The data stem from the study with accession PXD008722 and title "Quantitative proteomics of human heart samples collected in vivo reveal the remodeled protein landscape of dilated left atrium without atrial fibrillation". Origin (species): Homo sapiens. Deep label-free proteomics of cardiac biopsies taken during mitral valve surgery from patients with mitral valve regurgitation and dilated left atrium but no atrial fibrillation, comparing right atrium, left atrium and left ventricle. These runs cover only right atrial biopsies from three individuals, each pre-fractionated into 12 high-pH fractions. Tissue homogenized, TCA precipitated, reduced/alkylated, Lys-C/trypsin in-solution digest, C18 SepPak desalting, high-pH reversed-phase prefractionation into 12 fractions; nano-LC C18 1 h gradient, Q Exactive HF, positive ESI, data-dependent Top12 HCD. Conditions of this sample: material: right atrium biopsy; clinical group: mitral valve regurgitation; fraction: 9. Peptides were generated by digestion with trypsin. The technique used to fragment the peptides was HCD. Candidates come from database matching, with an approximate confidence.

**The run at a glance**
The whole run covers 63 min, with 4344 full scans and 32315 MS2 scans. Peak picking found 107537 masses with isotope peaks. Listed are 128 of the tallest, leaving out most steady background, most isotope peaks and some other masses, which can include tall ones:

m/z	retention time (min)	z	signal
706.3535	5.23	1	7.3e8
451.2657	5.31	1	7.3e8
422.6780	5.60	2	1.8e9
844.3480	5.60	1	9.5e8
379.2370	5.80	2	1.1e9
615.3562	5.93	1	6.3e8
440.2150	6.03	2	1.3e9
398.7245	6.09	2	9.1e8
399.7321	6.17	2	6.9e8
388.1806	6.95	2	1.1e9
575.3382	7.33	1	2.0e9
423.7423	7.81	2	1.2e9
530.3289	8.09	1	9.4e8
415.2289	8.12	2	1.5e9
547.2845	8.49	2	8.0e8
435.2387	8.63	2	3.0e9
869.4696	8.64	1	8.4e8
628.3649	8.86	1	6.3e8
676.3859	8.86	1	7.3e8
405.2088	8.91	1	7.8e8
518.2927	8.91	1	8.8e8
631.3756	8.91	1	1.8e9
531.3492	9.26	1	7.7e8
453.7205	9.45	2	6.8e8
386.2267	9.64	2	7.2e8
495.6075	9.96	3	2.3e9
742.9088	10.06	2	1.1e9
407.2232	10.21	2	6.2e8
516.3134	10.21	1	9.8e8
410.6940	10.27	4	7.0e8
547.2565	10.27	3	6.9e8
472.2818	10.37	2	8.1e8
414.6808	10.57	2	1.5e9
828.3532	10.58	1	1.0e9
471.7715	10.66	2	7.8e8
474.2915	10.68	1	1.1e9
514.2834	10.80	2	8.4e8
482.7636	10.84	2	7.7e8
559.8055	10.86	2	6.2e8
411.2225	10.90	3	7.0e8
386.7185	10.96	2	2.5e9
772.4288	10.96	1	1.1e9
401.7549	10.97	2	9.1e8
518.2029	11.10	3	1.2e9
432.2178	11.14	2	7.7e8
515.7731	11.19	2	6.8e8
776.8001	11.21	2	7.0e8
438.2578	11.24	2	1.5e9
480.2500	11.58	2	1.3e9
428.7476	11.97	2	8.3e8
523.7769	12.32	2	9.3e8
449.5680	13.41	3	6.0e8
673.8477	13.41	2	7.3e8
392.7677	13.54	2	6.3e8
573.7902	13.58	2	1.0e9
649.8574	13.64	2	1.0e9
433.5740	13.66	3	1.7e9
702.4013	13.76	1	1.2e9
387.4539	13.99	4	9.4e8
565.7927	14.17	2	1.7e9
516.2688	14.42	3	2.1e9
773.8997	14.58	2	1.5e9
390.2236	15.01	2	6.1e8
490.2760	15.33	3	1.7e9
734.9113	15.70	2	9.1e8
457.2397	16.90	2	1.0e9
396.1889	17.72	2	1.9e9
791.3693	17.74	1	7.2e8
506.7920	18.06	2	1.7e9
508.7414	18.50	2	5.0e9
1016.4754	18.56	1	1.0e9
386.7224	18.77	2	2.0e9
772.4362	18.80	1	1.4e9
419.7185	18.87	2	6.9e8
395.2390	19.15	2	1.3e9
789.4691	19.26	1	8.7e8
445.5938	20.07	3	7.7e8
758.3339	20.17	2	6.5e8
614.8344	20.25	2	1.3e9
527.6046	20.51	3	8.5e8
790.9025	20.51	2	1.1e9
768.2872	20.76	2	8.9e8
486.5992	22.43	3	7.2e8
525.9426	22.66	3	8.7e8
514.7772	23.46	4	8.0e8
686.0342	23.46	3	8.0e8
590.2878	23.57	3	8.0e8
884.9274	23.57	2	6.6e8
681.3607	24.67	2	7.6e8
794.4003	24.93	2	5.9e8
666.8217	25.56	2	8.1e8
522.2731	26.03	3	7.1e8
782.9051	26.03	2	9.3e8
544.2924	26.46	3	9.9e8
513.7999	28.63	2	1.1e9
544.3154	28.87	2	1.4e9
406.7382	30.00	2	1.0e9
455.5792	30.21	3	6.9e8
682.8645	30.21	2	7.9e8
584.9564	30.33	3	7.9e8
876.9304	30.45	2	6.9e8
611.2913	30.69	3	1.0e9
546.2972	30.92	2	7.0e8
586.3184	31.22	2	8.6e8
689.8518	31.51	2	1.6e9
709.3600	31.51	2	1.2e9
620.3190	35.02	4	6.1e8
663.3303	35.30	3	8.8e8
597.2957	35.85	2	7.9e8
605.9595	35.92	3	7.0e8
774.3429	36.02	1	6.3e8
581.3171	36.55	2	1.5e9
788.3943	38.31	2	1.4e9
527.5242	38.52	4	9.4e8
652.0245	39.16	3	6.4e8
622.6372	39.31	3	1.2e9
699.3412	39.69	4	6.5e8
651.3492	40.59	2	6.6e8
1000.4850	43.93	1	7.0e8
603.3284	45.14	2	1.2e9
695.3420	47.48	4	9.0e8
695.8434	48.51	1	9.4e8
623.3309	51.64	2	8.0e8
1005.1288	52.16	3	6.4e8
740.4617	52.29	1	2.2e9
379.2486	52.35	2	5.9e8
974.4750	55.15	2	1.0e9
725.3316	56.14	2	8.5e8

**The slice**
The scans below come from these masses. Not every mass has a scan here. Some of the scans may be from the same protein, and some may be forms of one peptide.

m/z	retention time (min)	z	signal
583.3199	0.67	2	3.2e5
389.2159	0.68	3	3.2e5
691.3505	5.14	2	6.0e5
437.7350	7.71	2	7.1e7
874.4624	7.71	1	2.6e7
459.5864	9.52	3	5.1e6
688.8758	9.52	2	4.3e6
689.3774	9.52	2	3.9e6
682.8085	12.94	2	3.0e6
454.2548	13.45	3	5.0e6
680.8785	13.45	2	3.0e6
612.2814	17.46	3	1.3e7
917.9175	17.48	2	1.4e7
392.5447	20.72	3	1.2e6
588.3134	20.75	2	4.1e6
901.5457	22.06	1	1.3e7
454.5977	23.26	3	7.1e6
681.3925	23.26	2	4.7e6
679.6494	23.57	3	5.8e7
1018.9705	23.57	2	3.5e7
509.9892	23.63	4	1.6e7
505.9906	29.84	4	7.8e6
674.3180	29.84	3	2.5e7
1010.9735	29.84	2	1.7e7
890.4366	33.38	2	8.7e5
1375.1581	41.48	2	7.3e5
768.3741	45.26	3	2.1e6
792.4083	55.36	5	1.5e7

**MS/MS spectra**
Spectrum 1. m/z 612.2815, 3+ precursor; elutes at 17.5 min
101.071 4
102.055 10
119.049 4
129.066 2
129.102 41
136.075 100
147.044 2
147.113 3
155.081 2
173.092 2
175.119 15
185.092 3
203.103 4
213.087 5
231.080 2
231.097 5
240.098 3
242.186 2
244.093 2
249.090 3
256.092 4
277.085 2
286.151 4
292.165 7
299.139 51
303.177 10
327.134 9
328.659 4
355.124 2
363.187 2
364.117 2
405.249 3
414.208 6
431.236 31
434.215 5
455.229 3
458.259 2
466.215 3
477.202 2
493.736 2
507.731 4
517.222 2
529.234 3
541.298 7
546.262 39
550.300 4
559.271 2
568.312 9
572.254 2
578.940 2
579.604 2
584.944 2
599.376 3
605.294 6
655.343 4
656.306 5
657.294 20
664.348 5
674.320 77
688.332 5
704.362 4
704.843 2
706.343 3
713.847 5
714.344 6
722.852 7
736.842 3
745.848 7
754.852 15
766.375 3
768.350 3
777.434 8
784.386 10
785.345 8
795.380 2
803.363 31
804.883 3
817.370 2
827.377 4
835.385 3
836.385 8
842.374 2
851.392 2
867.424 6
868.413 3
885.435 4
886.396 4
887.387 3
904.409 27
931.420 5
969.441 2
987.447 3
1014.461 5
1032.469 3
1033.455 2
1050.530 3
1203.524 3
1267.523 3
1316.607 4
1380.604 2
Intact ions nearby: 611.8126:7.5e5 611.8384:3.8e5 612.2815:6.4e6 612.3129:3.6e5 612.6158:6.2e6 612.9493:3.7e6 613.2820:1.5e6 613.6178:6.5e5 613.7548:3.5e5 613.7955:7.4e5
Possible peptides:
1. YYKLSEM[Oxidation]TEQDQQR, 99%
Peaks accounted for:
* 101.071 = imm(Q)
* 102.055 = imm(E)
* 136.075 = imm(Y)
* 175.119 = y1
* 203.103 = int(TE-CO)
* 213.087 = int(TE-H2O)
* 231.080 = int(M[Oxidation]T-H2O)
* 231.097 = int(TE)
* 242.186 = int(KL)
* 244.093 = int(QD)
* 249.090 = int(M[Oxidation]T)
* 277.085 = int(EM[Oxidation])
* 286.151 = y2-NH3
* 292.165 = int(YK)
* 299.139 = a2
* 303.177 = y2
* 327.134 = b2
* 328.659 = y5-H2O^2
* 364.117 = int(SEM[Oxidation])
* 405.249 = int(YKL)
* 414.208 = y3-NH3
* 431.236 = y3
* 455.229 = b3
* 458.259 = int(KLSE)
* 466.215 = b7^2
* 477.202 = int(LSEM[Oxidation])
* 507.731 = b8-H2O^2
* 517.222 = y8-H2O^2
* 529.234 = y4-NH3
* 546.262 = y4
* 550.300 = b4-H2O
* 568.312 = b4
* 572.254 = b9-H2O^2
* 655.343 = b5
* 656.306 = y5-H2O
* 657.294 = y5-NH3
* 674.320 = y5
* 722.852 = y12-CH4SO^2
* 745.848 = y12-H2O^2
* 754.852 = y12^2
* 766.375 = b6-H2O
* 784.386 = b6
* 785.345 = y6-H2O
* 803.363 = y6
* 827.377 = y13-H2O^2
* 836.385 = y13^2
* 867.424 = b7-CH4SO
* 886.396 = y7-H2O
* 887.387 = y7-NH3
* 904.409 = y7
* 931.420 = b7
* 987.447 = y8-CH4SO
* 1014.461 = b8-H2O
* 1032.469 = b8
* 1203.524 = y10-CH4SO
* 1267.523 = y10
* 1316.607 = y11-CH4SO
* 1380.604 = y11

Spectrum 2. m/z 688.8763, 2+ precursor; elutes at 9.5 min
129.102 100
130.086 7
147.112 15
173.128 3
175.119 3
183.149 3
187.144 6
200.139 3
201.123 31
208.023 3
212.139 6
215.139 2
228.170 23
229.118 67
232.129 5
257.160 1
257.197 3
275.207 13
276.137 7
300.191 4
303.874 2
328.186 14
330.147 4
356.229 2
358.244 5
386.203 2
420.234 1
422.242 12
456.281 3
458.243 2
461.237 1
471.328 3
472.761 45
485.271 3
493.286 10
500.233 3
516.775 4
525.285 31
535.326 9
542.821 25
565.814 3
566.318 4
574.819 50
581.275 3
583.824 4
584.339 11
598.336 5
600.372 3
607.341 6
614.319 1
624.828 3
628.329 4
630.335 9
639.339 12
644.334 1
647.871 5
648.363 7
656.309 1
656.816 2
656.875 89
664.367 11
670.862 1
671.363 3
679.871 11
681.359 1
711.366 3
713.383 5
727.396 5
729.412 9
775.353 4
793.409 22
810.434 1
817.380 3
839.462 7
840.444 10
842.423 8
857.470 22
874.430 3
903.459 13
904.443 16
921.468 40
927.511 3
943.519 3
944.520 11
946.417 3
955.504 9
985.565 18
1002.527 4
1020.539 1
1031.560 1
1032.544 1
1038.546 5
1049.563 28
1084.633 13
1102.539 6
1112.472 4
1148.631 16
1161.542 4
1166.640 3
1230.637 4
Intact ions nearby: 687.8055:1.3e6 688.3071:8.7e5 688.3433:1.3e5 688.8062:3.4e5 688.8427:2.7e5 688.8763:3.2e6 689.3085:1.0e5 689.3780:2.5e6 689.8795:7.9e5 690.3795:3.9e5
Possible peptides:
1. VEVKQEEIM[Oxidation]KK, 99%
Peaks accounted for:
* 129.102 = y1-H2O
* 130.086 = y1-NH3
* 147.112 = y1
* 201.123 = a2
* 228.170 = int(VK)
* 229.118 = b2
* 257.160 = int(KQ)
* 257.197 = y2-H2O
* 275.207 = y2
* 276.137 = int(M[Oxidation]K)
* 300.191 = a3
* 328.186 = b3
* 356.229 = int(VKQ)
* 358.244 = y3-CH4SO
* 386.203 = int(KQE)
* 422.242 = y3
* 456.281 = b4
* 461.237 = y7^2
* 471.328 = y4-CH4SO
* 485.271 = int(EVKQ)
* 493.286 = y8-CH4SO^2
* 500.233 = int(QEEI)
* 516.775 = y8-NH3^2
* 525.285 = y8^2
* 535.326 = y4
* 542.821 = y9-CH4SO^2
* 565.814 = y9-H2O^2
* 574.819 = y9^2
* 584.339 = b5
* 600.372 = y5-CH4SO
* 607.341 = y10-CH4SO^2
* 630.335 = y10-H2O^2
* 639.339 = y10^2
* 656.875 = p-CH4SO^2
* 664.367 = y5
* 679.871 = p-H2O^2
* 713.383 = b6
* 729.412 = y6-CH4SO
* 793.409 = y6
* 842.423 = b7
* 857.470 = y7-CH4SO
* 903.459 = y7-H2O
* 904.443 = y7-NH3
* 921.468 = y7
* 927.511 = a8
* 955.504 = b8
* 985.565 = y8-CH4SO
* 1031.560 = y8-H2O
* 1032.544 = y8-NH3
* 1038.546 = b9-CH4SO
* 1049.563 = y8
* 1084.633 = y9-CH4SO
* 1102.539 = b9
* 1148.631 = y9
* 1166.640 = b10-CH4SO
* 1230.637 = b10

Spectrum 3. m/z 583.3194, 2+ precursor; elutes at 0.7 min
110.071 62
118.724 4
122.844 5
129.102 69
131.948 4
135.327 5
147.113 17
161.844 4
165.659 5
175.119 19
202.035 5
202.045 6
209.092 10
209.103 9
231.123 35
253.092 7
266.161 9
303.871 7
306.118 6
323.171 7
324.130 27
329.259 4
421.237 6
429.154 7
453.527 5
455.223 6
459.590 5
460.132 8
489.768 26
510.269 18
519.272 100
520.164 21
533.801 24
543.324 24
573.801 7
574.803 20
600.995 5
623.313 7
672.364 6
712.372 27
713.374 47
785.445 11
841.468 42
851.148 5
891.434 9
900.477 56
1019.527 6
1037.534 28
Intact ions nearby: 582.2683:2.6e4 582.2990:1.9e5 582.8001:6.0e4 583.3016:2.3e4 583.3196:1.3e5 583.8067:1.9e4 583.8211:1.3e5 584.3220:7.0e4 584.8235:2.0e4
Possible peptides:
1. KHDLEGPNKK, 99%
Peaks accounted for:
* 110.071 = imm(H)
* 129.102 = y1-H2O
* 147.113 = y1
* 253.092 = int(HD)
* 266.161 = b2
* 510.269 = b9^2
* 519.272 = y9^2
* 543.324 = y5
* 574.803 = p-NH3^2
* 623.313 = b5
* 672.364 = y6
* 785.445 = y7
* 891.434 = b8
* 900.477 = y8
* 1019.527 = b9
* 1037.534 = y9

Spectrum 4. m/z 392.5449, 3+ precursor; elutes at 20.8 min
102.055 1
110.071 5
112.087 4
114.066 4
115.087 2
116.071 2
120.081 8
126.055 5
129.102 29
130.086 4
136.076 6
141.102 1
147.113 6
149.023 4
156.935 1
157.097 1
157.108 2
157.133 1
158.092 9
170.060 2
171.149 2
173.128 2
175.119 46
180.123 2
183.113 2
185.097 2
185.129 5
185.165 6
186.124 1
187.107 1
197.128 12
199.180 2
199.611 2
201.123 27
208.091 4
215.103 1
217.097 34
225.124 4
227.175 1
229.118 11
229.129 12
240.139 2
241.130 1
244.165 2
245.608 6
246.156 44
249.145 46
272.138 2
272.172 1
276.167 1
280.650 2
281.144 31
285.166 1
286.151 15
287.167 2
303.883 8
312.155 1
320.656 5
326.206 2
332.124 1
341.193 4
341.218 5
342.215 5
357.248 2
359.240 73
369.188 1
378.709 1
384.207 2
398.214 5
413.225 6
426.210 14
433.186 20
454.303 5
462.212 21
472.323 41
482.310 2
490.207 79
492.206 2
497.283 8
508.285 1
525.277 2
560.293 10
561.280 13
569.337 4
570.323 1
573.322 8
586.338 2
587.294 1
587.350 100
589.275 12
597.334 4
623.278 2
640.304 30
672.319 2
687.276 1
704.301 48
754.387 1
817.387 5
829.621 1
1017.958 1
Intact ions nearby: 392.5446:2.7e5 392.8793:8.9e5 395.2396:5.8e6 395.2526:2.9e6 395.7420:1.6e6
Possible peptides:
1. REM[Oxidation]GVDIIAR, 99%
Peaks accounted for:
* 102.055 = imm(E)
* 112.087 = imm(R-NH3)
* 129.102 = int(GV-CO)
* 157.097 = int(GV)
* 157.108 = y1-H2O
* 157.133 = int(IA-CO)
* 158.092 = y1-NH3
* 175.119 = y1
* 180.123 = y3^2
* 185.129 = int(IA)
* 187.107 = int(VD-CO)
* 199.180 = int(II-CO)
* 201.123 = int(DI-CO)
* 208.091 = b3-H2O^2
* 215.103 = int(VD)
* 217.097 = b3^2
* 227.175 = int(II)
* 229.118 = int(DI)
* 229.129 = y2-NH3
* 245.608 = b4^2
* 246.156 = y2
* 286.151 = b2
* 342.215 = y3-NH3
* 359.240 = y3
* 369.188 = b3-CH4SO
* 426.210 = b4-CH4SO
* 433.186 = b3
* 462.212 = a4
* 472.323 = y4
* 490.207 = b4
* 525.277 = b5-CH4SO
* 561.280 = a5
* 569.337 = y5-H2O
* 570.323 = y5-NH3
* 587.350 = y5
* 589.275 = b5
* 640.304 = b6-CH4SO
* 687.276 = b6-NH3
* 704.301 = b6
* 817.387 = b7

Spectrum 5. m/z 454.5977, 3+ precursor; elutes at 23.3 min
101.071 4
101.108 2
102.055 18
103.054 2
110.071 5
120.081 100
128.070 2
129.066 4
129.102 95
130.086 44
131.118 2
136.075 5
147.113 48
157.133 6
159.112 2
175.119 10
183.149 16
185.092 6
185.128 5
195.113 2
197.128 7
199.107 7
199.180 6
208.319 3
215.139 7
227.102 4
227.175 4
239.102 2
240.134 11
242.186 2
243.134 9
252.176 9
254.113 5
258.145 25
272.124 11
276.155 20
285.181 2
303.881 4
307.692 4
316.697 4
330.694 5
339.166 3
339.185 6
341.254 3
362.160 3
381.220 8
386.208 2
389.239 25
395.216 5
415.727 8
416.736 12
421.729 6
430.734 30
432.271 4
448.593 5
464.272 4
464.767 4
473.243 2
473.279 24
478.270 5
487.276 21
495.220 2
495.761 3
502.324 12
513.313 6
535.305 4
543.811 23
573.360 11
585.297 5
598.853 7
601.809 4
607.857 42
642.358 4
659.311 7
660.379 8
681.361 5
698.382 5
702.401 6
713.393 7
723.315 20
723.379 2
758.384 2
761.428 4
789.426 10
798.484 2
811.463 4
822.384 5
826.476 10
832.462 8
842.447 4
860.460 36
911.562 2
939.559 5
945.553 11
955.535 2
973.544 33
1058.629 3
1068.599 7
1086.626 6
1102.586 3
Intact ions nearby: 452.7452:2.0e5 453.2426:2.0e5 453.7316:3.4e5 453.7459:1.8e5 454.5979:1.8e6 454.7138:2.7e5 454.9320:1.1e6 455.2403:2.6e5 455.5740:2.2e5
Possible peptides:
1. FKRVEEAILEK, 99%
Peaks accounted for:
* 101.108 = imm(K)
* 102.055 = imm(E)
* 120.081 = imm(F)
* 129.102 = y1-H2O
* 130.086 = y1-NH3
* 147.113 = y1
* 157.133 = int(AI-CO)
* 185.128 = int(AI)
* 199.180 = int(IL-CO)
* 215.139 = int(LE-CO)
* 227.175 = int(IL)
* 243.134 = int(LE)
* 258.145 = y2-H2O
* 276.155 = y2
* 330.694 = b5^2
* 386.208 = b6-H2O^2
* 389.239 = y3
* 395.216 = b6^2
* 421.729 = b7-H2O^2
* 430.734 = b7^2
* 432.271 = b3
* 448.593 = p-H2O^3
* 478.270 = b8-H2O^2
* 487.276 = b8^2
* 502.324 = y4
* 513.313 = int(KRVE)
* 535.305 = b9-NH3^2
* 573.360 = y5
* 598.853 = y10-H2O^2
* 607.857 = y10^2
* 660.379 = b5
* 702.401 = y6
* 761.428 = a6
* 789.426 = b6
* 832.462 = a7
* 842.447 = b7-H2O
* 860.460 = b7
* 945.553 = a8
* 955.535 = b8-H2O
* 973.544 = b8
* 1058.629 = a9
* 1086.626 = b9

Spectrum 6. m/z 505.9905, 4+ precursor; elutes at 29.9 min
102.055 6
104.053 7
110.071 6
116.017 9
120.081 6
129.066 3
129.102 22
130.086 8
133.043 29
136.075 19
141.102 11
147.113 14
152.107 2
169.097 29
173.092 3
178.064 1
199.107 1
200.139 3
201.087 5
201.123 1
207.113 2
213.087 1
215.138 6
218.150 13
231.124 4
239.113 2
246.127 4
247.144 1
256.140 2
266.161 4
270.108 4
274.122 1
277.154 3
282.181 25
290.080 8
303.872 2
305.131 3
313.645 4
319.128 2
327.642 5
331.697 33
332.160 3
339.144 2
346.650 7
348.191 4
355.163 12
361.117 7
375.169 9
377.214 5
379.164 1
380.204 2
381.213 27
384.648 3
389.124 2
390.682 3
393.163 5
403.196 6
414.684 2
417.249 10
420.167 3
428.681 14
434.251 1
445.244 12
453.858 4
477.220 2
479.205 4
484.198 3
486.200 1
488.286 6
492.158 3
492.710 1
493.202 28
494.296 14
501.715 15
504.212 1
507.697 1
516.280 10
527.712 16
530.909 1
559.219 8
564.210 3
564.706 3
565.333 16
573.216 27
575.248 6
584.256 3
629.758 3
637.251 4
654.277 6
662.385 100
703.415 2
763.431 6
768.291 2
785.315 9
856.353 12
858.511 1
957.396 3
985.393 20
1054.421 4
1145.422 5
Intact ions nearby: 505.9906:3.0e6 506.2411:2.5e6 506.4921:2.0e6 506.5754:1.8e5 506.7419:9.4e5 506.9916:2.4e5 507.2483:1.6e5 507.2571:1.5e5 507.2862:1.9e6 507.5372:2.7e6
Possible peptides:
1. KHNNC[Carbamidomethyl]MAEC[Carbamidomethyl]LTPAIYAK, 99%
Peaks accounted for:
* 102.055 = imm(E)
* 104.053 = imm(M)
* 110.071 = imm(H)
* 129.102 = y1-H2O
* 130.086 = y1-NH3
* 133.043 = imm(C(cam))
* 136.075 = imm(Y)
* 141.102 = int(PA-CO)
* 147.113 = y1
* 169.097 = int(PA)
* 173.092 = int(AE-CO)
* 199.107 = int(TP)
* 200.139 = y2-H2O
* 201.087 = int(AE)
* 201.123 = y2-NH3
* 215.138 = int(LT)
* 218.150 = y2
* 239.113 = b4-NH3^2
* 246.127 = int(C[Carbamidomethyl]L-CO)
* 266.161 = b2
* 274.122 = int(C[Carbamidomethyl]L)
* 277.154 = int(IY)
* 282.181 = int(PAI)
* 290.080 = int(EC[Carbamidomethyl])
* 319.128 = b5-NH3^2
* 327.642 = b5^2
* 331.697 = y6^2
* 348.191 = int(AIY)
* 361.117 = int(AEC[Carbamidomethyl])
* 375.169 = int(C[Carbamidomethyl]LT)
* 380.204 = b3
* 381.213 = y3
* 384.648 = b6-NH3^2
* 389.124 = int(NNC[Carbamidomethyl])
* 393.163 = b6^2
* 420.167 = b7-NH3^2
* 428.681 = b7^2
* 445.244 = int(PAIY)
* 453.858 = b11^3
* 477.220 = b4-NH3
* 484.198 = b8-H2O^2
* 492.158 = int(C[Carbamidomethyl]MAE)
* 493.202 = b8^2
* 494.296 = y4
* 504.212 = int(EC[Carbamidomethyl]LT)
* 516.280 = int(PAIYA)
* 564.210 = b9-H2O^2
* 564.706 = b9-NH3^2
* 565.333 = y5
* 573.216 = b9^2
* 629.758 = b10^2
* 637.251 = b5-NH3
* 654.277 = b5
* 662.385 = y6
* 763.431 = y7
* 768.291 = b6-NH3
* 785.315 = b6
* 856.353 = b7
* 858.511 = y8-H2O
* 957.396 = a8
* 985.393 = b8
* 1145.422 = b9

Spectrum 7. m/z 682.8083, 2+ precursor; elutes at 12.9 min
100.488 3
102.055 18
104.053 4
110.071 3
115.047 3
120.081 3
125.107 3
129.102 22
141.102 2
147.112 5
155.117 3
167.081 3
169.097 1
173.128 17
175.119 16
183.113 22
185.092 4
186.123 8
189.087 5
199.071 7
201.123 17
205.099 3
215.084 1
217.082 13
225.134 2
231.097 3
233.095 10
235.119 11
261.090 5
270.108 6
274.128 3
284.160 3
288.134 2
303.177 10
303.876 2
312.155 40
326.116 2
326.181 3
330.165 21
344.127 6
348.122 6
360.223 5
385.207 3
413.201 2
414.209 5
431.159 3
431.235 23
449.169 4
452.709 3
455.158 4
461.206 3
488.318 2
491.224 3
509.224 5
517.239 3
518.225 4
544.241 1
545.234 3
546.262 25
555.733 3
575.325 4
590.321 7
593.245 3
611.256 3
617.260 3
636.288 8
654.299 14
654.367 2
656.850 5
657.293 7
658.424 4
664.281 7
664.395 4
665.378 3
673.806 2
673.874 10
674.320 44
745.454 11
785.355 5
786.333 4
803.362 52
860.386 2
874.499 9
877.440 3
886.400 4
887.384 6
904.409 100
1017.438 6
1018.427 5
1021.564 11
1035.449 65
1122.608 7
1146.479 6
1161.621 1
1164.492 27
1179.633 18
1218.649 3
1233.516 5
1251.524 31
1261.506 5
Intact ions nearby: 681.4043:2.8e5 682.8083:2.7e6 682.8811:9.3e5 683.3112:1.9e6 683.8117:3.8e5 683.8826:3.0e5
Against scan 1, this peptide measures about 470.22 Da lighter. The peaks in common include scan 1's y1, y2, y3, y4, y5, y6 and y7. Shifted by that mass: that scan's b7 to 461.206 (b4 here).
Possible peptides:
1. LSEMTEQDQQR, 99%
Peaks accounted for:
* 102.055 = imm(E)
* 104.053 = imm(M)
* 173.128 = a2
* 175.119 = y1
* 183.113 = b2-H2O
* 189.087 = int(SE-CO)
* 199.071 = int(SE-H2O)
* 201.123 = b2
* 205.099 = int(MT-CO)
* 215.084 = int(MT-H2O)
* 217.082 = int(SE)
* 231.097 = int(TE)
* 233.095 = int(MT)
* 261.090 = int(EM)
* 303.177 = y2
* 312.155 = b3-H2O
* 330.165 = b3
* 348.122 = int(SEM)
* 414.209 = y3-NH3
* 431.235 = y3
* 449.169 = int(SEMT)
* 452.709 = y7^2
* 461.206 = b4
* 509.224 = y8-H2O^2
* 518.225 = y8^2
* 544.241 = b5-H2O
* 546.262 = y4
* 617.260 = y10-H2O^2
* 657.293 = y5-NH3
* 673.806 = p-H2O^2
* 674.320 = y5
* 785.355 = y6-H2O
* 786.333 = y6-NH3
* 803.362 = y6
* 886.400 = y7-H2O
* 887.384 = y7-NH3
* 904.409 = y7
* 1017.438 = y8-H2O
* 1018.427 = y8-NH3
* 1035.449 = y8
* 1146.479 = y9-H2O
* 1164.492 = y9
* 1233.516 = y10-H2O
* 1251.524 = y10
Probably mixed in: GKGTFESGLKGGVK, 2+, precursor 682.88. Ions: y1 147.112, b2 186.123, y4 360.223, y5 488.318, y7 658.424, y8 745.454, y9 874.499, b9 877.440, y10 1021.564, y11 1122.608, y12 1179.633, b13 1218.649

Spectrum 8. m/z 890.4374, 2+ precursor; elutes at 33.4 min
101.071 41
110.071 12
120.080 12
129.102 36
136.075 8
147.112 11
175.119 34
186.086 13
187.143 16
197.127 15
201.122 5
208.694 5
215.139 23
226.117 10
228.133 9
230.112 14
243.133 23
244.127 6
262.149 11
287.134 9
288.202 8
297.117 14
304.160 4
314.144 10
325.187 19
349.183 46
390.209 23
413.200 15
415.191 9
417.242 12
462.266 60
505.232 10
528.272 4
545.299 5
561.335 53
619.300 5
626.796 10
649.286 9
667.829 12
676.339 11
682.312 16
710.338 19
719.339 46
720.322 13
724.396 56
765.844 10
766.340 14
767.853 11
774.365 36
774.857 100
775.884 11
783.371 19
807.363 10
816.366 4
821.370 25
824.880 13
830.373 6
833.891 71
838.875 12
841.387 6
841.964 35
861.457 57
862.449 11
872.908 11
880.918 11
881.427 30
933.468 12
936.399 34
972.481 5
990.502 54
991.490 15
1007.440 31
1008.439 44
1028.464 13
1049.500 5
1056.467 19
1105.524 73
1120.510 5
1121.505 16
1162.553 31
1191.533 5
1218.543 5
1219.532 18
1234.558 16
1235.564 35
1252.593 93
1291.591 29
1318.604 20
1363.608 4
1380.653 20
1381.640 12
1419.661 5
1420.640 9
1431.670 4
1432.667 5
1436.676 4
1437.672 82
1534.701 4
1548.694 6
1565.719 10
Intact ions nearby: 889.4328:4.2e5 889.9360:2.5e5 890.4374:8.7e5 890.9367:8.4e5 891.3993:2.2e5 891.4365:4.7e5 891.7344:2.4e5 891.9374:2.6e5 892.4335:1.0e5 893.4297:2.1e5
Possible peptides:
1. ITQGQFDEHYVLSSR, 99%
Peaks accounted for:
* 101.071 = imm(Q)
* 110.071 = imm(H)
* 120.080 = imm(F)
* 136.075 = imm(Y)
* 175.119 = y1
* 186.086 = int(QG)
* 187.143 = a2
* 197.127 = b2-H2O
* 201.122 = int(LS)
* 215.139 = b2
* 230.112 = int(TQ)
* 262.149 = y2
* 287.134 = int(TQG)
* 314.144 = int(QGQ)
* 325.187 = b3-H2O
* 349.183 = y3
* 415.191 = int(TQGQ)
* 462.266 = y4
* 528.272 = b5
* 561.335 = y5
* 626.796 = y10^2
* 682.312 = y11-NH3^2
* 710.338 = y12-H2O^2
* 719.339 = y12^2
* 724.396 = y6
* 774.365 = y13-H2O^2
* 774.857 = y13-NH3^2
* 783.371 = y13^2
* 824.880 = y14-H2O^2
* 833.891 = y14^2
* 861.457 = y7
* 881.427 = p-H2O^2
* 972.481 = y8-H2O
* 990.502 = y8
* 1056.467 = b9
* 1105.524 = y9
* 1191.533 = a10
* 1219.532 = b10
* 1235.564 = y10-NH3
* 1252.593 = y10
* 1318.604 = b11
* 1380.653 = y11
* 1419.661 = y12-H2O
* 1420.640 = y12-NH3
* 1437.672 = y12
* 1548.694 = y13-NH3
* 1565.719 = y13

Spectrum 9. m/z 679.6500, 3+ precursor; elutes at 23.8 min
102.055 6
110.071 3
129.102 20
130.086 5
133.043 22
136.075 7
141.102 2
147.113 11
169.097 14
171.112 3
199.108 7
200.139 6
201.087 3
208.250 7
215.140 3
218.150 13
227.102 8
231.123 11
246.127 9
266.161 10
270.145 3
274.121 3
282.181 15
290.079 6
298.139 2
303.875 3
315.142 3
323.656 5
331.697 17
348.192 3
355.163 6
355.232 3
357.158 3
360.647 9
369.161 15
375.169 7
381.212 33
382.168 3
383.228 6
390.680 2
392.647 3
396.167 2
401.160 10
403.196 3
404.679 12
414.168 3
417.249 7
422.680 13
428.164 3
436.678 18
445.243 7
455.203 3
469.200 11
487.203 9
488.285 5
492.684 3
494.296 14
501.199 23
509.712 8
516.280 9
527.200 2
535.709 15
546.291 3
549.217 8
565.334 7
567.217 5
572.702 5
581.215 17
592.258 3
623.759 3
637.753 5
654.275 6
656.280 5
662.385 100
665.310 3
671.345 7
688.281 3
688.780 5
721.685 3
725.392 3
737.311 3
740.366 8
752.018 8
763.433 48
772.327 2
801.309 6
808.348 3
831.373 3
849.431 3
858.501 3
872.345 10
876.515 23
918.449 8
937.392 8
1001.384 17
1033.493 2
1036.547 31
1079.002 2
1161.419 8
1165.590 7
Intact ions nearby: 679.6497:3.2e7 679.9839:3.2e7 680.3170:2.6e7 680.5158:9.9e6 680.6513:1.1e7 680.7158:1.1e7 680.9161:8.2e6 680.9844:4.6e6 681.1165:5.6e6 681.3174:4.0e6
Compared with scan 6, this peptide measures about 16.00 Da heavier. Shared peaks include scan 6's y1, y2, y3, y4, y5, y6, y6^2 and y7. Shifted by that mass, divided by the ion's charge: that scan's b6 to 801.309, b6^2 to 401.160, b7 to 872.345, b7^2 to 436.678, b8 to 1001.384.
Possible peptides:
1. KHNNC[Carbamidomethyl]M[Oxidation]AEC[Carbamidomethyl]LTPAIYAK, 99%
Peaks accounted for:
* 102.055 = imm(E)
* 110.071 = imm(H)
* 129.102 = y1-H2O
* 130.086 = y1-NH3
* 133.043 = imm(C(cam))
* 136.075 = imm(Y)
* 141.102 = int(PA-CO)
* 147.113 = y1
* 169.097 = int(PA)
* 171.112 = int(TP-CO)
* 199.108 = int(TP)
* 200.139 = y2-H2O
* 201.087 = int(AE)
* 215.140 = int(LT)
* 218.150 = y2
* 246.127 = int(C[Carbamidomethyl]L-CO)
* 266.161 = b2
* 270.145 = int(TPA)
* 274.121 = int(C[Carbamidomethyl]L)
* 282.181 = int(PAI)
* 290.079 = int(EC[Carbamidomethyl])
* 331.697 = y6^2
* 348.192 = int(AIY)
* 357.158 = int(C[Carbamidomethyl]LT-H2O)
* 375.169 = int(C[Carbamidomethyl]LT)
* 381.212 = y3
* 383.228 = int(LTPA)
* 392.647 = b6-NH3^2
* 401.160 = b6^2
* 428.164 = b7-NH3^2
* 436.678 = b7^2
* 445.243 = int(PAIY)
* 492.684 = b8-NH3^2
* 494.296 = y4
* 501.199 = b8^2
* 516.280 = int(PAIYA)
* 565.334 = y5
* 572.702 = b9-NH3^2
* 581.215 = b9^2
* 637.753 = b10^2
* 654.275 = b5
* 662.385 = y6
* 688.281 = b11^2
* 688.780 = b11^2 M+1
* 737.311 = b6-CH4SO
* 763.433 = y7
* 772.327 = b13^2
* 801.309 = b6
* 808.348 = b7-CH4SO
* 858.501 = y8-H2O
* 872.345 = b7
* 876.515 = y8
* 937.392 = b8-CH4SO
* 1001.384 = b8
* 1036.547 = y9
* 1161.419 = b9
* 1165.590 = y10

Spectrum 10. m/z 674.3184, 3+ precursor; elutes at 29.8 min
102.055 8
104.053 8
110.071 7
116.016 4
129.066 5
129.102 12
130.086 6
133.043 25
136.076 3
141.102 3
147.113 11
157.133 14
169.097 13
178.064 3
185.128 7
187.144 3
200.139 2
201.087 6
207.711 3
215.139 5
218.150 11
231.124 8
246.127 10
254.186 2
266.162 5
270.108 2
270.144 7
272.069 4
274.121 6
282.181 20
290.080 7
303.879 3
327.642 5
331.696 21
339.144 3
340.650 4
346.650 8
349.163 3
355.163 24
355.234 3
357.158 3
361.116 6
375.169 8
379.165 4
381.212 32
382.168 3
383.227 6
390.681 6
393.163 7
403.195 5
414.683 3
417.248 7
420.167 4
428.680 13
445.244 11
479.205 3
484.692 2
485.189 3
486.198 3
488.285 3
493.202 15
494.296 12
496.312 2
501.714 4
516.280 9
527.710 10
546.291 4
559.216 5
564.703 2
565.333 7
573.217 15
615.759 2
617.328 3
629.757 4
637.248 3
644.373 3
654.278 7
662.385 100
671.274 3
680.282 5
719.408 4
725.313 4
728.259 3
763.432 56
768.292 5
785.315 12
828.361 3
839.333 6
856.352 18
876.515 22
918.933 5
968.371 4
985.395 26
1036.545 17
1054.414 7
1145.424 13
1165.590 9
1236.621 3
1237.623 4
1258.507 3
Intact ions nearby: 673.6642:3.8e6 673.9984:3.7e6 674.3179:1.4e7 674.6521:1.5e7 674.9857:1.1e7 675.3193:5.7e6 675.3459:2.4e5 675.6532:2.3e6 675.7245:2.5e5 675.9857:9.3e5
Same neutral mass as scan 6, in a different charge state and at about the same time. The peaks in common include that scan's y1, y2, y3, y4, y5, y6, y6^2 and y7.
Possible peptides:
1. KHNNC[Carbamidomethyl]MAEC[Carbamidomethyl]LTPAIYAK, 99%
Peaks accounted for:
* 102.055 = imm(E)
* 104.053 = imm(M)
* 110.071 = imm(H)
* 129.102 = y1-H2O
* 130.086 = y1-NH3
* 133.043 = imm(C(cam))
* 136.076 = imm(Y)
* 141.102 = int(PA-CO)
* 147.113 = y1
* 157.133 = int(AI-CO)
* 169.097 = int(PA)
* 185.128 = int(AI)
* 187.144 = int(LT-CO)
* 200.139 = y2-H2O
* 201.087 = int(AE)
* 215.139 = int(LT)
* 218.150 = y2
* 246.127 = int(C[Carbamidomethyl]L-CO)
* 266.162 = b2
* 270.144 = int(TPA)
* 272.069 = int(EC[Carbamidomethyl]-H2O)
* 274.121 = int(C[Carbamidomethyl]L)
* 282.181 = int(PAI)
* 290.080 = int(EC[Carbamidomethyl])
* 327.642 = b5^2
* 331.696 = y6^2
* 357.158 = int(C[Carbamidomethyl]LT-H2O)
* 361.116 = int(AEC[Carbamidomethyl])
* 375.169 = int(C[Carbamidomethyl]LT)
* 381.212 = y3
* 383.227 = int(LTPA)
* 393.163 = b6^2
* 420.167 = b7-NH3^2
* 428.680 = b7^2
* 445.244 = int(PAIY)
* 484.692 = b8-NH3^2
* 493.202 = b8^2
* 494.296 = y4
* 516.280 = int(PAIYA)
* 564.703 = b9-NH3^2
* 565.333 = y5
* 573.217 = b9^2
* 629.757 = b10^2
* 637.248 = b5-NH3
* 654.278 = b5
* 662.385 = y6
* 671.274 = b11-H2O^2
* 680.282 = b11^2
* 763.432 = y7
* 768.292 = b6-NH3
* 785.315 = b6
* 828.361 = a7
* 839.333 = b7-NH3
* 856.352 = b7
* 876.515 = y8
* 968.371 = b8-NH3
* 985.395 = b8
* 1036.545 = y9
* 1145.424 = b9
* 1165.590 = y10
* 1236.621 = y11
* 1237.623 = y11 M+1
* 1258.507 = b10

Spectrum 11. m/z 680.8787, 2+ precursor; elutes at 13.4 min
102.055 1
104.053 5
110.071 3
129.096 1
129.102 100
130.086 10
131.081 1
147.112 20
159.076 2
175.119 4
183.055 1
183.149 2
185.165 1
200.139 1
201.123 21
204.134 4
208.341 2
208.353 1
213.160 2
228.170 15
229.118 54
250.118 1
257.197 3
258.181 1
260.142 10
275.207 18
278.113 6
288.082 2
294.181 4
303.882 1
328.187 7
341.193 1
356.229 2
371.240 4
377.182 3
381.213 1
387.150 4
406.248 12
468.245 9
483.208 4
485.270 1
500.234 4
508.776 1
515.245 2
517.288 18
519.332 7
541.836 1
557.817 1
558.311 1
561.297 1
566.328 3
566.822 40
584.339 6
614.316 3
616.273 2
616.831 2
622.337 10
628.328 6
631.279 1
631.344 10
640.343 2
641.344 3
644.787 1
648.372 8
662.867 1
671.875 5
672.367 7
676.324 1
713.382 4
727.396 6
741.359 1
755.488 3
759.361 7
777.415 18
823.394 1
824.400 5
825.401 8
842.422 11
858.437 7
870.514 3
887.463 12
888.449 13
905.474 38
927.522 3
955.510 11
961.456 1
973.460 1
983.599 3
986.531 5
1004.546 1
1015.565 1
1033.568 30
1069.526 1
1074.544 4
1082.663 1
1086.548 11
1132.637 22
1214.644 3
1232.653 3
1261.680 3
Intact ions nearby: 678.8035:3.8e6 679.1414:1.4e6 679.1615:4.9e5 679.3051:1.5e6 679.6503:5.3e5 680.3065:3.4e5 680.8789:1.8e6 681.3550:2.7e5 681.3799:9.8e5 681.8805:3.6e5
Relative to scan 2, the neutral mass is about 16.00 Da lighter. The peaks in common include scan 2's b2, b3, b5, b6, b7, b8, y1 and y2. Moved by the same mass: scan 2's b9 to 1086.548, b10 to 1214.644, y3 to 406.248, y4 to 519.332, y5 to 648.372.
Possible peptides:
1. VEVKQEEIMKK, 99%
Peaks accounted for:
* 102.055 = imm(E)
* 104.053 = imm(M)
* 129.102 = y1-H2O
* 130.086 = y1-NH3
* 147.112 = y1
* 201.123 = a2
* 228.170 = int(VK)
* 229.118 = b2
* 257.197 = y2-H2O
* 258.181 = y2-NH3
* 260.142 = int(MK)
* 275.207 = y2
* 328.187 = b3
* 356.229 = int(VKQ)
* 387.150 = int(QEE)
* 406.248 = y3
* 485.270 = int(EVKQ)
* 500.234 = int(QEEI)
* 508.776 = y8-NH3^2
* 515.245 = int(KQEE)
* 517.288 = y8^2
* 519.332 = y4
* 557.817 = y9-H2O^2
* 558.311 = y9-NH3^2
* 566.328 = b5-H2O
* 566.822 = y9^2
* 584.339 = b5
* 622.337 = y10-H2O^2
* 631.344 = y10^2
* 648.372 = y5
* 671.875 = p-H2O^2
* 672.367 = p-NH3^2
* 713.382 = b6
* 777.415 = y6
* 825.401 = b7-NH3
* 842.422 = b7
* 887.463 = y7-H2O
* 888.449 = y7-NH3
* 905.474 = y7
* 955.510 = b8
* 1015.565 = y8-H2O
* 1033.568 = y8
* 1069.526 = b9-NH3
* 1086.548 = b9
* 1132.637 = y9
* 1214.644 = b10
* 1261.680 = y10

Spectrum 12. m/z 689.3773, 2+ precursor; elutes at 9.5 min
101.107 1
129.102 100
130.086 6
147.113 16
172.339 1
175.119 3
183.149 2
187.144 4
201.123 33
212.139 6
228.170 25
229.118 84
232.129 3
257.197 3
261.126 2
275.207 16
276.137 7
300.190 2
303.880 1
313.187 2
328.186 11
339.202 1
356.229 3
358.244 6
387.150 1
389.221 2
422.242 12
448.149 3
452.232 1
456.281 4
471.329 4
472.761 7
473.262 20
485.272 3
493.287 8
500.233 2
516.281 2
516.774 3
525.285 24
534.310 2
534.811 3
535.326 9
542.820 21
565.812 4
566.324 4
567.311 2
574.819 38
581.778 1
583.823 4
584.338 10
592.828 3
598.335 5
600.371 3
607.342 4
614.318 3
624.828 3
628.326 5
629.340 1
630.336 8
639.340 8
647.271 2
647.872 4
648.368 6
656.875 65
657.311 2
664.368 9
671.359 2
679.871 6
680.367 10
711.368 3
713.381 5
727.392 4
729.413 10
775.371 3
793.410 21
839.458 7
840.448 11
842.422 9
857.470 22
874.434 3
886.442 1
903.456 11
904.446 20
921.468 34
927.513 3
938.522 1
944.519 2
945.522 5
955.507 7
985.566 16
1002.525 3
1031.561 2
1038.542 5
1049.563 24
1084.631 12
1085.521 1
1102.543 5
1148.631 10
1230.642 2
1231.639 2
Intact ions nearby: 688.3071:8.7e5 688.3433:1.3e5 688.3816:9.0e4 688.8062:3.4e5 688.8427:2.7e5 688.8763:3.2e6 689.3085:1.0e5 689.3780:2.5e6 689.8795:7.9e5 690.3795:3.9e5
Possible peptides:
1. VEVKQEEIM[Oxidation]KK isolated at M+1, 99%
Peaks accounted for:
* 101.107 = imm(K)
* 129.102 = y1-H2O
* 130.086 = y1-NH3
* 147.113 = y1
* 201.123 = a2
* 228.170 = int(VK)
* 229.118 = b2
* 257.197 = y2-H2O
* 261.126 = int(IM[Oxidation])
* 275.207 = y2
* 276.137 = int(M[Oxidation]K)
* 300.190 = a3
* 328.186 = b3
* 356.229 = int(VKQ)
* 358.244 = y3-CH4SO
* 387.150 = int(QEE)
* 389.221 = int(IM[Oxidation]K)
* 422.242 = y3
* 452.232 = y7-H2O^2
* 456.281 = b4
* 471.329 = y4-CH4SO
* 485.272 = int(EVKQ)
* 493.287 = y8-CH4SO^2
* 500.233 = int(QEEI)
* 516.281 = y8-H2O^2
* 516.774 = y8-NH3^2
* 525.285 = y8^2
* 535.326 = y4
* 542.820 = y9-CH4SO^2
* 565.812 = y9-H2O^2
* 566.324 = b5-H2O
* 567.311 = b5-NH3
* 574.819 = y9^2
* 584.338 = b5
* 600.371 = y5-CH4SO
* 607.342 = y10-CH4SO^2
* 630.336 = y10-H2O^2
* 639.340 = y10^2
* 656.875 = p-CH4SO^2
* 664.368 = y5
* 679.871 = p-H2O^2
* 680.367 = p-NH3^2
* 713.381 = b6
* 729.413 = y6-CH4SO
* 793.410 = y6
* 842.422 = b7
* 857.470 = y7-CH4SO
* 903.456 = y7-H2O
* 904.446 = y7-NH3
* 921.468 = y7
* 927.513 = a8
* 955.507 = b8
* 985.566 = y8-CH4SO
* 1031.561 = y8-H2O
* 1038.542 = b9-CH4SO
* 1049.563 = y8
* 1084.631 = y9-CH4SO
* 1085.521 = b9-NH3
* 1102.543 = b9
* 1148.631 = y9
* 1230.642 = b10
* 1231.639 = b10 M+1

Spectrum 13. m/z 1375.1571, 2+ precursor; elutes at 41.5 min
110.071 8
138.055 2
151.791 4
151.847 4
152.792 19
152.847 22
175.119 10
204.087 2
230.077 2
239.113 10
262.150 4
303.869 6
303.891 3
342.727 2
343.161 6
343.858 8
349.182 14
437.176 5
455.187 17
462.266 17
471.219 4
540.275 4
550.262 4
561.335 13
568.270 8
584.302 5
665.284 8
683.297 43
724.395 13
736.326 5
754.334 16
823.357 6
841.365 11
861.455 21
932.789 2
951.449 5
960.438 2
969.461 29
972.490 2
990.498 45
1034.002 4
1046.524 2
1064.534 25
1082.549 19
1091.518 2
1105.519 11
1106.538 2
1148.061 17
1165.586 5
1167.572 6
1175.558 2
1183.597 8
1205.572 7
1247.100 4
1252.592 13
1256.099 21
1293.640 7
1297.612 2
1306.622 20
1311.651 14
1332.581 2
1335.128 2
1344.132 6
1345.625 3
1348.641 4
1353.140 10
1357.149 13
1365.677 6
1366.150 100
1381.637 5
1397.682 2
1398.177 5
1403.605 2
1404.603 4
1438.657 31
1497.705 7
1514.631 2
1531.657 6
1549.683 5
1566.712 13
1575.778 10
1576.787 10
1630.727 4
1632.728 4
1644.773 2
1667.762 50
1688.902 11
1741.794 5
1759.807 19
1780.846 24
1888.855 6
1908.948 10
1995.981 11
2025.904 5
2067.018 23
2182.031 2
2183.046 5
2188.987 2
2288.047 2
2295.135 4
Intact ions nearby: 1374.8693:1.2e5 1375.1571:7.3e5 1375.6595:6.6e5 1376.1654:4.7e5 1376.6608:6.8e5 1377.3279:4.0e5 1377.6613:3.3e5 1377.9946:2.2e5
Relative to scan 8, this peptide measures about 969.44 Da heavier. The peaks in common include scan 8's y3, y4, y5, y6, y7, y8, y9 and y10. Moved by the same mass: that scan's b5 to 1497.705 (b14 here), b9 to 2025.904 (b18 here), b10 to 2188.987 (b19 here), b11 to 2288.047 (b20 here).
Possible peptides:
1. HTTDLDASKITQGQ[Deamidated]FDEHYVLSSR, 99%
Peaks accounted for:
* 110.071 = imm(H)
* 175.119 = y1
* 239.113 = b2
* 262.150 = y2
* 349.182 = y3
* 437.176 = b4-H2O
* 455.187 = b4
* 462.266 = y4
* 540.275 = a5
* 550.262 = b5-H2O
* 561.335 = y5
* 568.270 = b5
* 665.284 = b6-H2O
* 683.297 = b6
* 724.395 = y6
* 736.326 = b7-H2O
* 754.334 = b7
* 823.357 = b8-H2O
* 841.365 = b8
* 861.455 = y7
* 951.449 = b9-H2O
* 969.461 = b9
* 972.490 = y8-H2O
* 990.498 = y8
* 1034.002 = y18^2
* 1064.534 = b10-H2O
* 1082.549 = b10
* 1091.518 = y19^2
* 1105.519 = y9
* 1148.061 = y20^2
* 1165.586 = b11-H2O
* 1183.597 = b11
* 1205.572 = y21^2
* 1247.100 = y22-H2O^2
* 1252.592 = y10
* 1256.099 = y22^2
* 1293.640 = b12-H2O
* 1297.612 = y23-H2O^2
* 1306.622 = y23^2
* 1311.651 = b12
* 1366.150 = p-H2O^2
* 1381.637 = y11
* 1438.657 = y12
* 1497.705 = b14
* 1549.683 = y13-NH3
* 1566.712 = y13
* 1644.773 = b15
* 1667.762 = y14
* 1741.794 = b16-H2O
* 1759.807 = b16
* 1780.846 = y15
* 1888.855 = b17
* 1908.948 = y16
* 1995.981 = y17
* 2025.904 = b18
* 2067.018 = y18
* 2182.031 = y19
* 2183.046 = y19 M+1
* 2188.987 = b19
* 2288.047 = b20
* 2295.135 = y20

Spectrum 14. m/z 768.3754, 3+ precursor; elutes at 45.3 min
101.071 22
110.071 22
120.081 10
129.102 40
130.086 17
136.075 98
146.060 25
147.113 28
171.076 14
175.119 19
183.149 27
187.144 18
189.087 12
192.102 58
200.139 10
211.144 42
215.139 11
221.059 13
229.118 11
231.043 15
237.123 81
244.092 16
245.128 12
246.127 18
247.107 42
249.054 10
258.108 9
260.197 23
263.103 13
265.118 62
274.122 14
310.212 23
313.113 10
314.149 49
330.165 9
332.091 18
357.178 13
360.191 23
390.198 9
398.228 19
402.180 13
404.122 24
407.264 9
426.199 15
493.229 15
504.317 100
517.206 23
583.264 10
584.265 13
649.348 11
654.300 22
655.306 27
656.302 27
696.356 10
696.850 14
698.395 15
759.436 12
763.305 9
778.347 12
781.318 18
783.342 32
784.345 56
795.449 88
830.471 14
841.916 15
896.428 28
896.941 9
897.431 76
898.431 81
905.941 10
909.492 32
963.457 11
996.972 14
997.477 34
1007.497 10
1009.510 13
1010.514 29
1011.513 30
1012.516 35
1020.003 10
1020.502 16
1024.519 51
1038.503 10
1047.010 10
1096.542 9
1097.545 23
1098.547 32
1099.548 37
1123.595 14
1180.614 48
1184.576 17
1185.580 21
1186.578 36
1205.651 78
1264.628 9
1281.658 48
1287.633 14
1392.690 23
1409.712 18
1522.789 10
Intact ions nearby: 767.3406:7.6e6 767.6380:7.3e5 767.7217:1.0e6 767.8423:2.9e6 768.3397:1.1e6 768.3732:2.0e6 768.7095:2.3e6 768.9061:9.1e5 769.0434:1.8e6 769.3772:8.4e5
Possible peptides:
1. YTLDQC[Carbamidomethyl]IQTGVDNPGHPFIK, 99%
Peaks accounted for:
* 101.071 = imm(Q)
* 110.071 = imm(H)
* 120.081 = imm(F)
* 129.102 = y1-H2O
* 130.086 = y1-NH3
* 136.075 = imm(Y)
* 147.113 = y1
* 187.144 = int(TL-CO)
* 215.139 = int(TL)
* 229.118 = int(LD)
* 237.123 = a2
* 244.092 = int(DQ)
* 245.128 = int(PF)
* 246.127 = int(C[Carbamidomethyl]I-CO)
* 247.107 = b2-H2O
* 260.197 = y2
* 265.118 = b2
* 274.122 = int(C[Carbamidomethyl]I)
* 330.165 = int(TLD)
* 357.178 = int(LDQ)
* 360.191 = b3-H2O
* 398.228 = y7^2
* 402.180 = int(QC[Carbamidomethyl]I)
* 404.122 = int(DQC[Carbamidomethyl])
* 407.264 = y3
* 426.199 = int(VDNP)
* 493.229 = b4
* 504.317 = y4
* 517.206 = int(LDQC[Carbamidomethyl])
* 649.348 = int(PGHPFI)
* 696.356 = y13-H2O^2
* 696.850 = y13-NH3^2
* 698.395 = y6
* 763.305 = b6-H2O
* 781.318 = b6
* 795.449 = y7
* 841.916 = y15^2
* 896.941 = y16-H2O^2
* 897.431 = y16-NH3^2
* 905.941 = y16^2
* 909.492 = y8
* 963.457 = y17^2
* 1007.497 = y9-NH3
* 1020.003 = y18^2
* 1020.502 = y18^2 M+1
* 1024.519 = y9
* 1123.595 = y10
* 1180.614 = y11
* 1264.628 = y12-NH3
* 1281.658 = y12
* 1392.690 = y13-NH3
* 1409.712 = y13
* 1522.789 = y14

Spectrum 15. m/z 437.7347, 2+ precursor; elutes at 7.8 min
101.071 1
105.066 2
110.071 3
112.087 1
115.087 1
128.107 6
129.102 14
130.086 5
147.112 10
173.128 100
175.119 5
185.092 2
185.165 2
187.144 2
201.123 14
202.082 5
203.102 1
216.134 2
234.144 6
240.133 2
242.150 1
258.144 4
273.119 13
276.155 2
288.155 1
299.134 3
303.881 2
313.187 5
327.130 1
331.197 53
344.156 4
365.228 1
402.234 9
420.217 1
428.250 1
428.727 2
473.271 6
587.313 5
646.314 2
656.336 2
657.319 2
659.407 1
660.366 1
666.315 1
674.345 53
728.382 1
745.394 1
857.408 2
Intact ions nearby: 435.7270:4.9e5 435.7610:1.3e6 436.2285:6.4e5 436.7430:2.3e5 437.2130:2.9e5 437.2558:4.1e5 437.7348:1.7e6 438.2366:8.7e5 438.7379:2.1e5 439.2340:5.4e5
Possible peptides:
1. SISNAAPSK, 99%
Peaks accounted for:
* 129.102 = y1-H2O
* 130.086 = y1-NH3
* 147.112 = y1
* 173.128 = a2
* 185.092 = int(PS)
* 201.123 = b2
* 202.082 = int(SN)
* 216.134 = y2-H2O
* 234.144 = y2
* 240.133 = int(AAP)
* 273.119 = int(SNA)
* 288.155 = b3
* 313.187 = y3-H2O
* 331.197 = y3
* 344.156 = int(SNAA)
* 402.234 = y4
* 428.727 = p-H2O^2
* 473.271 = y5
* 587.313 = y6
* 656.336 = y7-H2O
* 657.319 = y7-NH3
* 674.345 = y7

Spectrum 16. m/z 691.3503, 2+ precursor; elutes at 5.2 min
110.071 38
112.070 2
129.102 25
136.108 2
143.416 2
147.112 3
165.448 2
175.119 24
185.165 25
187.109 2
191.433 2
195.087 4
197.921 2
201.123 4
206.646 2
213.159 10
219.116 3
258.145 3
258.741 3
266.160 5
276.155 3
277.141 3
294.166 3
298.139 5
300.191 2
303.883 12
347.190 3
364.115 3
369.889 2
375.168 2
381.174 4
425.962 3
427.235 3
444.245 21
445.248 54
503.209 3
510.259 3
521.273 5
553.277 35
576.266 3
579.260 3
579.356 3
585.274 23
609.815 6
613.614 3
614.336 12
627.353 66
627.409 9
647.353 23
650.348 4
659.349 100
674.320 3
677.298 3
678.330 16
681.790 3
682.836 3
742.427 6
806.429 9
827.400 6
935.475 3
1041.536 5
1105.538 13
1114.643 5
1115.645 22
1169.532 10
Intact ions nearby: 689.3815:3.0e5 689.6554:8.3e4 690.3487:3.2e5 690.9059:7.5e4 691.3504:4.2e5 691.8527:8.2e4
Possible peptides:
1. VISM[Oxidation]EKGGNM[Oxidation]KR, 99%
Peaks accounted for:
* 175.119 = y1
* 185.165 = a2
* 213.159 = b2
* 300.191 = b3
* 553.277 = y10-CH4SO^2
* 576.266 = b5
* 585.274 = y10^2
* 614.336 = y6-CH4SO
* 659.349 = p-CH4SO^2
* 678.330 = y6
* 682.836 = p-NH3^2
* 742.427 = y7-CH4SO
* 806.429 = y7
* 935.475 = y8
* 1105.538 = y10-CH4SO
* 1169.532 = y10

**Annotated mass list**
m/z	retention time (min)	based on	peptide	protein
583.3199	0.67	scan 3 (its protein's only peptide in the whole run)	KHDLEGPNKK	SPTB (rests on one peptide)
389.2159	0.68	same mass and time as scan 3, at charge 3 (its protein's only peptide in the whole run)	KHDLEGPNKK	SPTB (rests on one peptide)
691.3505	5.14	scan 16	VISM[Oxidation]EKGGNM[Oxidation]KR	CKMT2 (or a close relative)
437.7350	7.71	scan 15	SISNAAPSK	CAVIN4
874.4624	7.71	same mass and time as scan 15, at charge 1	SISNAAPSK	CAVIN4
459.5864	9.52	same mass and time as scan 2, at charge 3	VEVKQEEIM[Oxidation]KK	CAVIN4
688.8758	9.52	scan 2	VEVKQEEIM[Oxidation]KK	CAVIN4
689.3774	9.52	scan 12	VEVKQEEIM[Oxidation]KK isolated at M+1	CAVIN4
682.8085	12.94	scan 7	LSEMTEQDQQR	CKMT2
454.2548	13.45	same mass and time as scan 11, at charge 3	VEVKQEEIMKK	CAVIN4
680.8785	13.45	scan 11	VEVKQEEIMKK	CAVIN4
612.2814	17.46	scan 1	YYKLSEM[Oxidation]TEQDQQR	CKMT2
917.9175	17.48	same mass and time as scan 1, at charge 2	YYKLSEM[Oxidation]TEQDQQR	CKMT2
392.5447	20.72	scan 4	REM[Oxidation]GVDIIAR	CAVIN4
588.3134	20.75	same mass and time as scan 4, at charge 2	REM[Oxidation]GVDIIAR	CAVIN4
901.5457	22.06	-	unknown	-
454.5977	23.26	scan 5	FKRVEEAILEK	CCDC127
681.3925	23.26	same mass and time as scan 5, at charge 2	FKRVEEAILEK	CCDC127
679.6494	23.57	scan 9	KHNNC[Carbamidomethyl]M[Oxidation]AEC[Carbamidomethyl]LTPAIYAK	CKMT2
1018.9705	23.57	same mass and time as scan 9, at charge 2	KHNNC[Carbamidomethyl]M[Oxidation]AEC[Carbamidomethyl]LTPAIYAK	CKMT2
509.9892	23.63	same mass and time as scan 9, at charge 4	KHNNC[Carbamidomethyl]M[Oxidation]AEC[Carbamidomethyl]LTPAIYAK	CKMT2
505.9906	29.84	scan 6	KHNNC[Carbamidomethyl]MAEC[Carbamidomethyl]LTPAIYAK	CKMT2
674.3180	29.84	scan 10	KHNNC[Carbamidomethyl]MAEC[Carbamidomethyl]LTPAIYAK	CKMT2
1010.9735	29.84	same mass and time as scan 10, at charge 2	KHNNC[Carbamidomethyl]MAEC[Carbamidomethyl]LTPAIYAK	CKMT2
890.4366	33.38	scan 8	ITQGQFDEHYVLSSR	CKMT2
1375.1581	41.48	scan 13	HTTDLDASKITQGQ[Deamidated]FDEHYVLSSR	CKMT2
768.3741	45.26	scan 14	YTLDQC[Carbamidomethyl]IQTGVDNPGHPFIK	CKMT2
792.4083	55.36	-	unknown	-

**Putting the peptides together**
- Scans 1, 6, 7, 8, 9, 10, 13, 14 and 16: 7 peptides of Creatine kinase S-type, mitochondrial (CKMT2, P17540). These scans cover residues 59-75, 85-104, 141-164, 207-220 and 271-282 of its 419 residues. 1 of the peptides could also come from a close relative.
- Scans 2, 4, 11, 12 and 15: 3 peptides of Caveolae-associated protein 4 (CAVIN4, Q5BKX8). These scans cover residues 117-127, 258-266 and 290-299 of its 364 residues.